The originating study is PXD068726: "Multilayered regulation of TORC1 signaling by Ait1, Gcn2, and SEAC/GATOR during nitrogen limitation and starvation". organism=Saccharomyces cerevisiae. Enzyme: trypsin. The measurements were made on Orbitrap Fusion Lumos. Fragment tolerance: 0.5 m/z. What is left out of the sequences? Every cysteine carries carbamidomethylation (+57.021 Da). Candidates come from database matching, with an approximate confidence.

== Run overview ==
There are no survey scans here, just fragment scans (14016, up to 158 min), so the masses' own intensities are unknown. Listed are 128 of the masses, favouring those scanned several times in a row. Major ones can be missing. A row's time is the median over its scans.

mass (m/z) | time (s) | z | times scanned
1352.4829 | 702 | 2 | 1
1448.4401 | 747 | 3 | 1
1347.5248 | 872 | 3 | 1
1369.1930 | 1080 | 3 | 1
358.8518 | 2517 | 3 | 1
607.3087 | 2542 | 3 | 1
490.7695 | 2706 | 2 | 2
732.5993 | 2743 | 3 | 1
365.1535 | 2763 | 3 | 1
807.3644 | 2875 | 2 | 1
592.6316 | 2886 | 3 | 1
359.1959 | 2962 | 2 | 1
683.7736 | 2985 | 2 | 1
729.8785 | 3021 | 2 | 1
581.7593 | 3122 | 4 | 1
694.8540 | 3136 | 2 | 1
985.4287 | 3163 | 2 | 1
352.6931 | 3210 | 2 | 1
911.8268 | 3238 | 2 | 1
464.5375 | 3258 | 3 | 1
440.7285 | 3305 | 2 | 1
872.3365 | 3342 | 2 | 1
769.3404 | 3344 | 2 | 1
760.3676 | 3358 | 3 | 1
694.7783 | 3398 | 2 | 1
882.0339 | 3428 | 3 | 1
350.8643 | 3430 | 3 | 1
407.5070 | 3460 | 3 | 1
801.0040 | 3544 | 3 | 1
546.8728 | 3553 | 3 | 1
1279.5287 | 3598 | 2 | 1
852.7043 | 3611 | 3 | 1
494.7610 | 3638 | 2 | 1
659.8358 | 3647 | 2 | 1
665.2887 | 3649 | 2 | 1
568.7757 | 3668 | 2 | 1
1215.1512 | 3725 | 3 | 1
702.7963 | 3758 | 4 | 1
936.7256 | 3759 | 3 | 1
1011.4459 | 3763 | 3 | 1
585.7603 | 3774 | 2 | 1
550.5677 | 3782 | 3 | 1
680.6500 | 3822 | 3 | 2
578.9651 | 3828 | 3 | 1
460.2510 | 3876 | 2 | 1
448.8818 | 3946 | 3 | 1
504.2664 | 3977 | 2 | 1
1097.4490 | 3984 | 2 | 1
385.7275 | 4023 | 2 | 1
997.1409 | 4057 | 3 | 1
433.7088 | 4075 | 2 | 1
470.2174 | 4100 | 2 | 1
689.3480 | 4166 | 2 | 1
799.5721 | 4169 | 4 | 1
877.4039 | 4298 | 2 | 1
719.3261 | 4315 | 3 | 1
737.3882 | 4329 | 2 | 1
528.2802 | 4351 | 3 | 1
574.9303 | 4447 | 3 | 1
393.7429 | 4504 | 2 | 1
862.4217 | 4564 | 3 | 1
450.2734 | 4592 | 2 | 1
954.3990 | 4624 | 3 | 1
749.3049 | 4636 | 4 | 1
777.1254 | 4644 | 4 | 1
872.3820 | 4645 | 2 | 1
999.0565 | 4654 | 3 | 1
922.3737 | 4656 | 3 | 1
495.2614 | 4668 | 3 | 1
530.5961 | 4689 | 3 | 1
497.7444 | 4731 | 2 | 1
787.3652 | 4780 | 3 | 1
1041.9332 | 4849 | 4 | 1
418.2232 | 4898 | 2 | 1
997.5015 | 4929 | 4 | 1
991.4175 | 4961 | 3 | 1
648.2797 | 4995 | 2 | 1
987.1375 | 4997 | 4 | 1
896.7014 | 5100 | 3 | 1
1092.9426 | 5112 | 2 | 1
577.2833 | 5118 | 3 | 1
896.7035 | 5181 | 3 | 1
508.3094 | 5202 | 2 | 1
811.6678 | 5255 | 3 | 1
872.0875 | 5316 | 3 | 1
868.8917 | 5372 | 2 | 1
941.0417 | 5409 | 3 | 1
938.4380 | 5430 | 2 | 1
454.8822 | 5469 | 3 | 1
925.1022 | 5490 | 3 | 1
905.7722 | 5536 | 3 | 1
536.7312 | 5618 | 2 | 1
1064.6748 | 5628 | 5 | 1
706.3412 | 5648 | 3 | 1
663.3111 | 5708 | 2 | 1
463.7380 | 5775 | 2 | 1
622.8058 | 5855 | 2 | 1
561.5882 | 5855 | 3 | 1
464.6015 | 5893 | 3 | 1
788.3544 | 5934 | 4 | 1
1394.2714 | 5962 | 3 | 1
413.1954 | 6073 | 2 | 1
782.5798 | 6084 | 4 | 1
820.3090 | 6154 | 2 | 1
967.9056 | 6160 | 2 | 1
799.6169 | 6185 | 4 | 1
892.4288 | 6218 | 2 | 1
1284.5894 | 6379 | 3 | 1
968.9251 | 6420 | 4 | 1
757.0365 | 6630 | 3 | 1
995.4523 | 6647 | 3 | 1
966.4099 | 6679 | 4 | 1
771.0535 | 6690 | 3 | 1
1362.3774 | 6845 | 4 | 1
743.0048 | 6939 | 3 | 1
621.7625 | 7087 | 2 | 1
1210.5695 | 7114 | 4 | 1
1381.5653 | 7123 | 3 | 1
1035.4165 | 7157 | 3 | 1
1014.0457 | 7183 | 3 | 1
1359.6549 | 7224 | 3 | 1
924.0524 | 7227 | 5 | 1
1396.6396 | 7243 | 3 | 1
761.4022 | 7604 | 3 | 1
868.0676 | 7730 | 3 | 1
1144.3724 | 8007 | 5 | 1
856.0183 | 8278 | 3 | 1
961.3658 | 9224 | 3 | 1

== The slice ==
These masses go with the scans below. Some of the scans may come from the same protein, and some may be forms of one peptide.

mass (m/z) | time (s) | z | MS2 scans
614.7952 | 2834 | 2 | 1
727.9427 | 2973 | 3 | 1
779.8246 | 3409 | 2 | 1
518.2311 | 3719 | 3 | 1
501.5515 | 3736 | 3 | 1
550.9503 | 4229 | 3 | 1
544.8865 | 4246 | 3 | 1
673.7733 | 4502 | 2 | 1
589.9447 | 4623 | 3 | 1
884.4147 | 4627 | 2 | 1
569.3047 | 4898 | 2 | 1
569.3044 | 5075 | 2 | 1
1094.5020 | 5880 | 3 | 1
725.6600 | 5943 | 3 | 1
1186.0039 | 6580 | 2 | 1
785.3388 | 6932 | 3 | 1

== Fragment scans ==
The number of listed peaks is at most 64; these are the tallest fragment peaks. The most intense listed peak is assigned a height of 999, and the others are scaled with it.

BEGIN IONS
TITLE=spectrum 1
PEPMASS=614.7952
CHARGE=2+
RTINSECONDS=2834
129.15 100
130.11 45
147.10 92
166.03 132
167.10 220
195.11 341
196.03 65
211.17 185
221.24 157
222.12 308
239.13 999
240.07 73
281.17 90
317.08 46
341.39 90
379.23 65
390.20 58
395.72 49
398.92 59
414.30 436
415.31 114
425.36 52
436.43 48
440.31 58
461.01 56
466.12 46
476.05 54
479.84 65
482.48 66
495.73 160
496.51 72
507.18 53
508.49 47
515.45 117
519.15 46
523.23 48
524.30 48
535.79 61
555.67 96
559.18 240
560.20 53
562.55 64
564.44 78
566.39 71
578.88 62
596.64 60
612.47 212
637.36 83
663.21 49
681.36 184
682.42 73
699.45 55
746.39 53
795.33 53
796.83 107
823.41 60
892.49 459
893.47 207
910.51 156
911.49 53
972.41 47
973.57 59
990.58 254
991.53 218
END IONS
Peptide matches:
1. THPNS[Phospho]PTPGIK (95%)
Fragment matches: 147.10 (y1); 414.30 (y4); 515.45 (y5); 612.47 (y6); 390.20 (y7++); 893.47 (y8); 990.58 (y9); 495.73 (y9++); 564.44 (y10++); 239.13 (b2); 129.15 (y1-H2O); 681.36 (y7-H3PO4); 341.39 (y7-H3PO4++); 892.49 (y9-H3PO4); 972.41 (y9-H2O); 973.57 (y9-NH3); 221.24 (b2-H2O); 519.15 (b5-H3PO4); 211.17 (a2); 415.31 (y4 isotope); 682.42 (y7-H3PO4 isotope)

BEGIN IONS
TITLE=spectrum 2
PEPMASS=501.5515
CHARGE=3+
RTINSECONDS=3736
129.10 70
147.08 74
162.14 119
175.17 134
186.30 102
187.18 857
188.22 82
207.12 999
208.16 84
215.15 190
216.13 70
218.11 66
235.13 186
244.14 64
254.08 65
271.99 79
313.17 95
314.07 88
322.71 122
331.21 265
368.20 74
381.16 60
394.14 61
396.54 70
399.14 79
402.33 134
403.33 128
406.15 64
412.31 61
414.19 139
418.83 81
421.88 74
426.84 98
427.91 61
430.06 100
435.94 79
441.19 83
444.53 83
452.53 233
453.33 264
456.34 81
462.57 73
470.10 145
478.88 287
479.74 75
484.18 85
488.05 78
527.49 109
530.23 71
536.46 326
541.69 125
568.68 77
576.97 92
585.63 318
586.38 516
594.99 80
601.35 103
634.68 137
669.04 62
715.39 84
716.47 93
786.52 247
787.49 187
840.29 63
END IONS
Peptide matches:
1. SFVDENS[Phospho]PTDRR (95%)
Fragment matches: 175.17 (y1); 331.21 (y2); 322.71 (y5++); 406.15 (y6++); 585.63 (y9++); 634.68 (y10++); 235.13 (b2); 313.17 (y2-H2O); 530.23 (y4-NH3); 414.19 (y7-H3PO4++); 536.46 (y9-H3PO4++); 381.16 (b7-H3PO4++); 207.12 (a2); 430.06 (b7++ or b8-H3PO4++); 478.88 (b8++ or y8-H3PO4++)

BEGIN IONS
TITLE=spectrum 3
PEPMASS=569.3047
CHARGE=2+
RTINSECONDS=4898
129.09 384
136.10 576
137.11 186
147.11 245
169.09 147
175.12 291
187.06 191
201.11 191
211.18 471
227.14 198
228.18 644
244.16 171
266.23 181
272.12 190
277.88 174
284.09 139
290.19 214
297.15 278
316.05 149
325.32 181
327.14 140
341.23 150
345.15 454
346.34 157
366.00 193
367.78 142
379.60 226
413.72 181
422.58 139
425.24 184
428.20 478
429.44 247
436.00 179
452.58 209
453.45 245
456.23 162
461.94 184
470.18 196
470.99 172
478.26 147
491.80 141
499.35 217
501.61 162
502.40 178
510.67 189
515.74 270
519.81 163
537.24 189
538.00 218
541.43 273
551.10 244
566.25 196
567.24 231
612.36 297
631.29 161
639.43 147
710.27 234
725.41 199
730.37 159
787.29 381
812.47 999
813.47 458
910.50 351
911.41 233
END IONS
Peptide matches:
1. VQSIAIT[Phospho]PTK (90%)
2. VQSIAITPT[Phospho]K (10%)
Fragment matches, taking the likeliest candidate: 147.11 (y1); 345.15 (y3); 639.43 (y5); 710.27 (y6); 910.50 (y8); 519.81 (y9++); 228.18 (b2); 428.20 (b4); 499.35 (b5); 129.09 (y1-H2O); 541.43 (y5-H3PO4); 725.41 (y7-H3PO4); 812.47 (y8-H3PO4); 211.18 (b2-NH3); 297.15 (b3-H2O); 612.36 (b6 or y6-H3PO4); 813.47 (y8-H3PO4 isotope); 911.41 (y8 isotope)

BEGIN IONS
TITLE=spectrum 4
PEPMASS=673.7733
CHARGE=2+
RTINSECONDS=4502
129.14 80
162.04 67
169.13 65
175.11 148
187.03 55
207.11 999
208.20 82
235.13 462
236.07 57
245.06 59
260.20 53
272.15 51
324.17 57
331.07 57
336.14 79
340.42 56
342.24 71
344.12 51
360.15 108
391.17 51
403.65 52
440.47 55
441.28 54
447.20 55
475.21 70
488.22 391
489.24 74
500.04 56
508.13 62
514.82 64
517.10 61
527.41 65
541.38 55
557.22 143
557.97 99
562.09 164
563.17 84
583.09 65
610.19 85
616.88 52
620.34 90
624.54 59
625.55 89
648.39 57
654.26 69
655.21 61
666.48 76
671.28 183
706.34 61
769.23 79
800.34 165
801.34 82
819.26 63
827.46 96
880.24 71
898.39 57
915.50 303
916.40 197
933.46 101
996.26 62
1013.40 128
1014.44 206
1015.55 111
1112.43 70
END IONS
Peptide matches:
1. SFVDENS[Phospho]PTDR (99%)
Fragment matches: 175.11 (y1); 391.17 (y3); 488.22 (y4); 769.23 (y6); 898.39 (y7); 1013.40 (y8); 1112.43 (y9); 235.13 (b2); 272.15 (y2-H2O); 557.22 (y5-H3PO4); 671.28 (y6-H3PO4); 800.34 (y7-H3PO4); 880.24 (y7-H2O); 915.50 (y8-H3PO4); 996.26 (y8-NH3); 1014.44 (y9-H3PO4); 207.11 (a2); 489.24 (y4 isotope); 801.34 (y7-H3PO4 isotope); 916.40 (y8-H3PO4 isotope); 1015.55 (y9-H3PO4 isotope)

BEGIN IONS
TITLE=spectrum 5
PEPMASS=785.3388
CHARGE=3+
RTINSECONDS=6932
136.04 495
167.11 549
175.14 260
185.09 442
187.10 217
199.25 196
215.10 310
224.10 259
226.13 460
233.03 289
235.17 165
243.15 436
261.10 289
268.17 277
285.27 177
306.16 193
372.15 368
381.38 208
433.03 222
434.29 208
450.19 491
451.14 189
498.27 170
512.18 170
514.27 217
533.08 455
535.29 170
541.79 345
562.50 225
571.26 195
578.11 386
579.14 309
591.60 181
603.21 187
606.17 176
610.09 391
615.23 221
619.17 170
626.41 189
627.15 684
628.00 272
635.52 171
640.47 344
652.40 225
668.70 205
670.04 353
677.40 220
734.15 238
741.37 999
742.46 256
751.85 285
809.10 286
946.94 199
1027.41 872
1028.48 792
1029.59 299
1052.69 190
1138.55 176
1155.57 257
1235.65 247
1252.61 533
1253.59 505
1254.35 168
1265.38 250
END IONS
Peptide matches:
1. EMEYALS[Phospho]PTPQGNDYQQFR (85%)
2. EMEYALSPT[Phospho]PQGNDYQQFR (10%)
Fragment matches, taking the likeliest candidate: 175.14 (y1); 450.19 (y3); 741.37 (y5); 1027.41 (y8); 514.27 (y8++); 1155.57 (y9); 1252.61 (y10); 627.15 (y10++); 677.40 (y11++); 261.10 (b2); 372.15 (b3-H2O); 606.17 (b5-H2O); 615.23 (b11-H3PO4++); 233.03 (a2); 578.11 (y9++ or y4); 136.04 (immonium Y); 451.14 (y3 isotope); 742.46 (y5 isotope); 1253.59 (y10 isotope)

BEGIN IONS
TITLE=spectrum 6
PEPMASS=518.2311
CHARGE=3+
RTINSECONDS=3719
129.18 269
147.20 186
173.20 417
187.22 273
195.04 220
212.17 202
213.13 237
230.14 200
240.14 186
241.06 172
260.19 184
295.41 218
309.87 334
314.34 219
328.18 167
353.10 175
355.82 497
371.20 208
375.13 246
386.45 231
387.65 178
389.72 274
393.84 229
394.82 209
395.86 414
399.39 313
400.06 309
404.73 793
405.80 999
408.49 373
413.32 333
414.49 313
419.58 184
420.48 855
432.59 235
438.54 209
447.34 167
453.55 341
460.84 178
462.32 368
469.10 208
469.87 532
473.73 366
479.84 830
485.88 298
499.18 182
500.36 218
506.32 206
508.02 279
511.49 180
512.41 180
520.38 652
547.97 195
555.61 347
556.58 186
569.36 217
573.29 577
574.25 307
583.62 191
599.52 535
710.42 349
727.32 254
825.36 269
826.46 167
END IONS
Peptide matches:
1. QESATLDHES[Phospho]ISR (75%)
2. QESATLDHESIS[Phospho]R (25%)
Fragment matches, taking the likeliest candidate: 375.13 (y3); 404.73 (y6++); 462.32 (y7++); 569.36 (y9++); 506.32 (b9++); 573.29 (y5-H3PO4); 355.82 (y6-H3PO4++); 825.36 (y7-H3PO4); 413.32 (y7-H3PO4++); 520.38 (y9-H3PO4++); 599.52 (y11-H3PO4++); 240.14 (b2-H2O); 328.18 (b3-NH3); 499.18 (b5-H2O); 230.14 (a2); 485.88 (parent-H3PO4+++); 512.41 (parent-H2O+++); 826.46 (y7-H3PO4 isotope)

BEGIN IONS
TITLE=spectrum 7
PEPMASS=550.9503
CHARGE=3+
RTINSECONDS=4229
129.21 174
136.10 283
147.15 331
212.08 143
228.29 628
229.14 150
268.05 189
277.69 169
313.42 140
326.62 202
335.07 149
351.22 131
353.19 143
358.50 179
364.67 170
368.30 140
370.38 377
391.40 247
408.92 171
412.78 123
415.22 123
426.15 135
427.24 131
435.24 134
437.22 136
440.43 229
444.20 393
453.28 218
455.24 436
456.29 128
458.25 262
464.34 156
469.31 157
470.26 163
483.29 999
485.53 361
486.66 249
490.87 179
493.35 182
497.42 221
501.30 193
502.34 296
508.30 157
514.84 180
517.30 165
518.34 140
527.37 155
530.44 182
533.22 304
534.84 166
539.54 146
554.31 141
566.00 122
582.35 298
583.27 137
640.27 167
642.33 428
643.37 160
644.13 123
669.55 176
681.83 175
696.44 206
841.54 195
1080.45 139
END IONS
Peptide matches:
1. VRNIVNNTDS[Phospho]PTLK (95%)
Fragment matches: 147.15 (y1); 458.25 (y4); 313.42 (y5++); 841.54 (y7); 370.38 (b3); 483.29 (b4); 582.35 (b5); 696.44 (b6); 527.37 (y5-H3PO4); 642.33 (y6-H3PO4); 353.19 (b3-NH3); 228.29 (a2); 583.27 (b5 isotope); 643.37 (y6-H3PO4 isotope)

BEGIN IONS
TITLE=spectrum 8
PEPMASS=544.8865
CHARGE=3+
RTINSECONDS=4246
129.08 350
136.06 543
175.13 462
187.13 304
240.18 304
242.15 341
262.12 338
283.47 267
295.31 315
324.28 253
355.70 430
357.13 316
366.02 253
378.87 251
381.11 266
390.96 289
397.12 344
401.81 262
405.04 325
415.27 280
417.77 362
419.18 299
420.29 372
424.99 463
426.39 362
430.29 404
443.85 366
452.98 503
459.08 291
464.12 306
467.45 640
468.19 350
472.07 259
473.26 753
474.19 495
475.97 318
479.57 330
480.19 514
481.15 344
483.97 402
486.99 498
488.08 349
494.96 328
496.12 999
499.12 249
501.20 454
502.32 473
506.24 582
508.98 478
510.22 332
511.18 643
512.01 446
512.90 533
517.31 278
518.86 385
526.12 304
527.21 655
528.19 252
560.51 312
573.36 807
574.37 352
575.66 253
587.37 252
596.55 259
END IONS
Peptide matches:
1. QES[Phospho]ATLDHES[Phospho]ISR (45%)
2. QESAT[Phospho]LDHES[Phospho]ISR (30%)
3. QES[Phospho]ATLDHESIS[Phospho]R (10%)
4. QESAT[Phospho]LDHESIS[Phospho]R (5%)
Fragment matches, taking the likeliest candidate: 175.13 (y1); 262.12 (y2); 518.86 (y8++); 424.99 (b3); 496.12 (b4); 499.12 (b5-H3PO4); 397.12 (a3)

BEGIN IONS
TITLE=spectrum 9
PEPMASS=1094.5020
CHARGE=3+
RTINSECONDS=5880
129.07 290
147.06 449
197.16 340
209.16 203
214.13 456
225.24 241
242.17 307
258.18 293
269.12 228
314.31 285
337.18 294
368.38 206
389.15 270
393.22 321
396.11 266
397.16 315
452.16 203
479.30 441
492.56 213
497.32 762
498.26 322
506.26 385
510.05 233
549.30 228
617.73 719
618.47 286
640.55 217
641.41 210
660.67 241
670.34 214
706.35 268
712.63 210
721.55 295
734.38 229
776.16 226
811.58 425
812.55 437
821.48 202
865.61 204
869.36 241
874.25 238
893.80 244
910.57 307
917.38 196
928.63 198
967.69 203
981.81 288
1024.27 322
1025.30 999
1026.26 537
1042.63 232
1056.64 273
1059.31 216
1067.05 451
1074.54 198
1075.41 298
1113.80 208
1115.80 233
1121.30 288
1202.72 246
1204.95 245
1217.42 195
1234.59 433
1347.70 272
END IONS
Peptide matches:
1. QLGNTS[Phospho]S[Phospho]VANTPSEIPDAHKAEQEDIIEK (35%)
2. QLGNTS[Phospho]SVANT[Phospho]PSEIPDAHKAEQEDIIEK (20%)
3. QLGNTSS[Phospho]VANT[Phospho]PSEIPDAHKAEQEDIIEK (20%)
4. something else (25%)
Fragment matches, taking the likeliest candidate: 147.06 (y1); 389.15 (y3); 874.25 (y7); 1074.54 (y9); 1202.72 (y10); 670.34 (y11++); 1025.30 (y18++); 1075.41 (y19++); 1217.42 (y22++); 242.17 (b2); 1204.95 (b22++); 129.07 (y1-H2O); 258.18 (y2-H2O); 967.69 (y17-H2O++); 396.11 (b4-NH3); 497.32 (b5-NH3); 821.48 (b15-H2O++); 214.13 (a2); 498.26 (b5-NH3 isotope)

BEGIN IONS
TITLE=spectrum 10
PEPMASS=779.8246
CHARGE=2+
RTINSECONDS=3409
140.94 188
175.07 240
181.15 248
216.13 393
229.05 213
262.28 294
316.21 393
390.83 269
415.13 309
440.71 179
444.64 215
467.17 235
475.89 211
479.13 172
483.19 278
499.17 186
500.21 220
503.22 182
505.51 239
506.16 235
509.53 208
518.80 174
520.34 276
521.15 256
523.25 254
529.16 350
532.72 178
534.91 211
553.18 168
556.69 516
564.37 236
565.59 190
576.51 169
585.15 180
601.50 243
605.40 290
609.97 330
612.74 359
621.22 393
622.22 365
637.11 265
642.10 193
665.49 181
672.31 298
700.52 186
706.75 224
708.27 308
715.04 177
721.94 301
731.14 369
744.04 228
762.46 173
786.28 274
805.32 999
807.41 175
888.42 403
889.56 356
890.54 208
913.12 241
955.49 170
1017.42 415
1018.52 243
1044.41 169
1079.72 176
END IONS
Peptide matches:
1. LDSQET[Phospho]PSTEESR (99%)
Fragment matches: 175.07 (y1); 262.28 (y2); 520.34 (y4); 621.22 (y5); 708.27 (y6); 805.32 (y7); 229.05 (b2); 316.21 (b3); 503.22 (y4-NH3); 888.42 (y8-H3PO4); 1017.42 (y9-H3PO4); 731.14 (parent-H3PO4++); 1018.52 (y9-H3PO4 isotope)

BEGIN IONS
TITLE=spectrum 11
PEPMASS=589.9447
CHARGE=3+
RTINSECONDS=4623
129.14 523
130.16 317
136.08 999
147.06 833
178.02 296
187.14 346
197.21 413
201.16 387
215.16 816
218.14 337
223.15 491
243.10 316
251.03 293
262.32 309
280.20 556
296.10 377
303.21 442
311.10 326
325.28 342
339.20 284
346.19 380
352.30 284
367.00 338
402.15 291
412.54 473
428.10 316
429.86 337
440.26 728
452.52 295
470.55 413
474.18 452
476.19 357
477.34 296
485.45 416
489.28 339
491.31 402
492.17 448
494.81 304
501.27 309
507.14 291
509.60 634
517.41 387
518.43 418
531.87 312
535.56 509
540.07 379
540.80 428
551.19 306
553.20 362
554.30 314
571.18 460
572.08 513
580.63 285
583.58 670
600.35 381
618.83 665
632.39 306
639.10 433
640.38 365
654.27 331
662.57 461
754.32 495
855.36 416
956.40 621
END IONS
Peptide matches:
1. YSPSS[Phospho]PLTTNSIHQR (80%)
2. YSPS[Phospho]SPLTTNSIHQR (15%)
Fragment matches, taking the likeliest candidate: 303.21 (y2); 440.26 (y3); 553.20 (y4); 640.38 (y5); 754.32 (y6); 855.36 (y7); 428.10 (y7++); 956.40 (y8); 251.03 (b2); 535.56 (y9++ or y14+++); 136.08 (immonium Y)

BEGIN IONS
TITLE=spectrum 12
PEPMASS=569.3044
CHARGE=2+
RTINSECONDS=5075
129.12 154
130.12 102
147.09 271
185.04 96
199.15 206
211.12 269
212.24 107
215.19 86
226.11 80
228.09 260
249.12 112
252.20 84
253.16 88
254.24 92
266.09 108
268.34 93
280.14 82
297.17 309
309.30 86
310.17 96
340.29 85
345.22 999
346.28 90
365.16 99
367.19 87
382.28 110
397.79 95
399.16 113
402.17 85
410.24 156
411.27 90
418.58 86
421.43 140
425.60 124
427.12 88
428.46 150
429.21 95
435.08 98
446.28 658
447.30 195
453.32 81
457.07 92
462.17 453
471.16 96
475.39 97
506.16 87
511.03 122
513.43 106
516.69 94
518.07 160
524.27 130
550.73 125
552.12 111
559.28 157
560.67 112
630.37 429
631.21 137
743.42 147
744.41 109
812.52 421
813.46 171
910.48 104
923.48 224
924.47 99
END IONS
Same precursor as scan 3, but 3 min later. A modification may sit on another residue here, which would move the fragments between the two sites. Shared peaks include scan 3's b2, y1, y3 and y8.
Peptide matches:
1. VQS[Phospho]IAITPTK (99%)
Fragment matches: 147.09 (y1); 345.22 (y3); 446.28 (y4); 559.28 (y5); 280.14 (y5++); 630.37 (y6); 743.42 (y7); 910.48 (y8); 228.09 (b2); 129.12 (y1-H2O); 812.52 (y8-H3PO4); 211.12 (b2-NH3); 297.17 (b3-H3PO4); 410.24 (b4-H3PO4); 367.19 (a3); 447.30 (y4 isotope); 631.21 (y6 isotope); 813.46 (y8-H3PO4 isotope)

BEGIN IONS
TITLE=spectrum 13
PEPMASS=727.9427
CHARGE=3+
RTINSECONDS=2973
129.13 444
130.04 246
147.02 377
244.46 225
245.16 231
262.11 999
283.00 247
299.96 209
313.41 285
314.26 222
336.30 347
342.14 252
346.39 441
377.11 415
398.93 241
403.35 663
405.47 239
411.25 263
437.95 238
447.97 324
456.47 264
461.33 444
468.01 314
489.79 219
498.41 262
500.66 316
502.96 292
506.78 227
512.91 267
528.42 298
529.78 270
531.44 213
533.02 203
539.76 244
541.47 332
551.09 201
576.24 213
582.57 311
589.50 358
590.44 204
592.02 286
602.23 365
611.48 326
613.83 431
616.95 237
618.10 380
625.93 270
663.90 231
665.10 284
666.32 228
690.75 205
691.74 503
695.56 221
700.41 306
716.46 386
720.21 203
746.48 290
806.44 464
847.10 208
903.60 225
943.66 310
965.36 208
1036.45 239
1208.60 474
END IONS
Peptide matches: unassigned

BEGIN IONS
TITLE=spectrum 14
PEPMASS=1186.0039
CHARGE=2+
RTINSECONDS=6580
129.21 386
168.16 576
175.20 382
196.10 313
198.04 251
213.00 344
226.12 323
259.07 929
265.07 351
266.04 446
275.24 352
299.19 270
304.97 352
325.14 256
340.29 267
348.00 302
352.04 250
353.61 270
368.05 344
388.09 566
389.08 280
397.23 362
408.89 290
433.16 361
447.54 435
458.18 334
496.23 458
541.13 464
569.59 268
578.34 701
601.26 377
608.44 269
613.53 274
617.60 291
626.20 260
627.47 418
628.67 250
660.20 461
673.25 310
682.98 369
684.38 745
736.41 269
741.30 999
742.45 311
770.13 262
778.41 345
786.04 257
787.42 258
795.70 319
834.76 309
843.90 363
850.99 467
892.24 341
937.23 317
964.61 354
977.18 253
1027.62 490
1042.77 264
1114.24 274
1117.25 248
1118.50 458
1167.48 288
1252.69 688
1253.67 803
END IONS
Peptide matches:
1. EM[Oxidation]EYALS[Phospho]PTPQGNDYQQFR via the M+1 peak (45%)
2. EM[Oxidation]EYALSPT[Phospho]PQGNDYQQFR via the M+1 peak (20%)
3. EM[Oxidation]EY[Phospho]ALSPTPQGNDYQQFR via the M+1 peak (10%)
4. something else (25%)
Fragment matches, taking the likeliest candidate: 175.20 (y1); 578.34 (y4); 741.30 (y5); 1027.62 (y8); 1252.69 (y10); 1118.50 (b9); 736.41 (b6-NH3); 742.45 (y5 isotope)

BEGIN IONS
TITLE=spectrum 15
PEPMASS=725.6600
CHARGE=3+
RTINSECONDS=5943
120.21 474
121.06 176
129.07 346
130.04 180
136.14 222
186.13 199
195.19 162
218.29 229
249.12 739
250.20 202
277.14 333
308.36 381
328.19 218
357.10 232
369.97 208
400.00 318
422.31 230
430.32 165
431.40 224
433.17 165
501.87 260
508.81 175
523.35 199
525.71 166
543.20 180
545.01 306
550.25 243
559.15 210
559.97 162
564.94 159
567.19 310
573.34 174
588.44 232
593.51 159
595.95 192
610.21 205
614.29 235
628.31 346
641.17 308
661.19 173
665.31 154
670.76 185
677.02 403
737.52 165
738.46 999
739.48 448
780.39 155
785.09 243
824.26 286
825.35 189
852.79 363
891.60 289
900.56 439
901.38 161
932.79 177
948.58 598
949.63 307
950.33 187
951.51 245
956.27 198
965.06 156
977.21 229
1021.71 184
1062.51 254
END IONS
Peptide matches:
1. FEGS[Phospho]DDDENHPLPPLNVAK via the M+1 peak (99%)
Fragment matches: 218.29 (y2); 431.40 (y4); 641.17 (y6); 738.46 (y7); 369.97 (y7++); 948.58 (y9); 543.20 (y10++); 665.31 (y12++); 780.39 (y14++); 277.14 (b2); 545.01 (b9++); 129.07 (y1-H2O); 900.56 (y17-H3PO4++); 965.06 (y18-H3PO4++); 564.94 (b10-H3PO4++); 249.12 (a2); 120.21 (immonium F); 739.48 (y7 isotope)

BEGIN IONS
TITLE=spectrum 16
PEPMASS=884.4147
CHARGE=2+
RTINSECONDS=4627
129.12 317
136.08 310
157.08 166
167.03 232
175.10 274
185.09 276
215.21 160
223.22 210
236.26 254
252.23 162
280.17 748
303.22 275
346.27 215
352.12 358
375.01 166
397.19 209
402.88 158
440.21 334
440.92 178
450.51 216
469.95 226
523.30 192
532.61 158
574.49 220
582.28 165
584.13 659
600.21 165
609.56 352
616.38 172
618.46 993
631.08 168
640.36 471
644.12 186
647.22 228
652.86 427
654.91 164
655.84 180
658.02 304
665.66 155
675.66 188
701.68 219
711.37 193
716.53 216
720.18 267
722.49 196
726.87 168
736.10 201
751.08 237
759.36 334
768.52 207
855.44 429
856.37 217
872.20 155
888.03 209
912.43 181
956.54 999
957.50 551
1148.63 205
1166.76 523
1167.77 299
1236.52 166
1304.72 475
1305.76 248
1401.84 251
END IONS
Peptide matches:
1. YSPSS[Phospho]PLTTNSIHQR (95%)
Fragment matches: 175.10 (y1); 303.22 (y2); 440.21 (y3); 640.36 (y5); 855.44 (y7); 956.54 (y8); 1166.76 (y10); 759.36 (y13++); 157.08 (y1-H2O); 1148.63 (y10-H2O); 618.46 (y11-H3PO4++); 223.22 (a2); 584.13 (b5-H2O or y10++); 856.37 (y7 isotope); 957.50 (y8 isotope); 1167.77 (y10 isotope)

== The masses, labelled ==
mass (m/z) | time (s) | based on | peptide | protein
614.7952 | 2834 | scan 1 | THPNS[Phospho]PTPGIK | MNR2
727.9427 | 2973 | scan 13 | unassigned | -
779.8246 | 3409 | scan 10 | LDSQET[Phospho]PSTEESR | SWI3
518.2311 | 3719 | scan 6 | QESATLDHES[Phospho]ISR (site uncertain) | MNR2
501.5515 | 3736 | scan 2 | SFVDENS[Phospho]PTDRR | MNR2
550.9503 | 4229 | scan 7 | VRNIVNNTDS[Phospho]PTLK | LTE1
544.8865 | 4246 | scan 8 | QES[Phospho]ATLDHES[Phospho]ISR (site uncertain) | MNR2
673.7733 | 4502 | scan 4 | SFVDENS[Phospho]PTDR | MNR2
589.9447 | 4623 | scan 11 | YSPSS[Phospho]PLTTNSIHQR (site uncertain) | KIN1
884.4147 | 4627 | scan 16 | YSPSS[Phospho]PLTTNSIHQR | KIN1
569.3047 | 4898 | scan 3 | VQSIAIT[Phospho]PTK (site uncertain) | LTE1
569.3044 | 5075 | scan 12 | VQS[Phospho]IAITPTK | LTE1
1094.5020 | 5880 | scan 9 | QLGNTS[Phospho]S[Phospho]VANTPSEIPDAHKAEQEDIIEK (only a guess) | SWI3, if the peptide is right
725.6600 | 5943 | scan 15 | FEGS[Phospho]DDDENHPLPPLNVAK via the M+1 peak | KIN1
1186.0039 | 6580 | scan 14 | EM[Oxidation]EYALS[Phospho]PTPQGNDYQQFR via the M+1 peak (only a guess) | KIN1, if the peptide is right
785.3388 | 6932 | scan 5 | EMEYALS[Phospho]PTPQGNDYQQFR (site uncertain) | KIN1

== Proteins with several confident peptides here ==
- Scans 1, 2, 4, 6 and 8: 4 peptides of Manganese resistance protein MNR2 (MNR2, P35724). These scans cover residues 169-180, 457-467 and 567-579 of its 969 residues.
- Scans 3, 7 and 12: 2 peptides of Guanine nucleotide exchange factor LTE1 (LTE1, P07866). These scans cover residues 680-693 and 787-796 of its 1435 residues.
- Scans 5, 11, 15 and 16: 3 peptides of Serine/threonine protein kinase KIN1 (KIN1, P13185). These scans cover residues 606-624, 761-779 and 969-983 of its 1064 residues. Scan 14 may belong here too.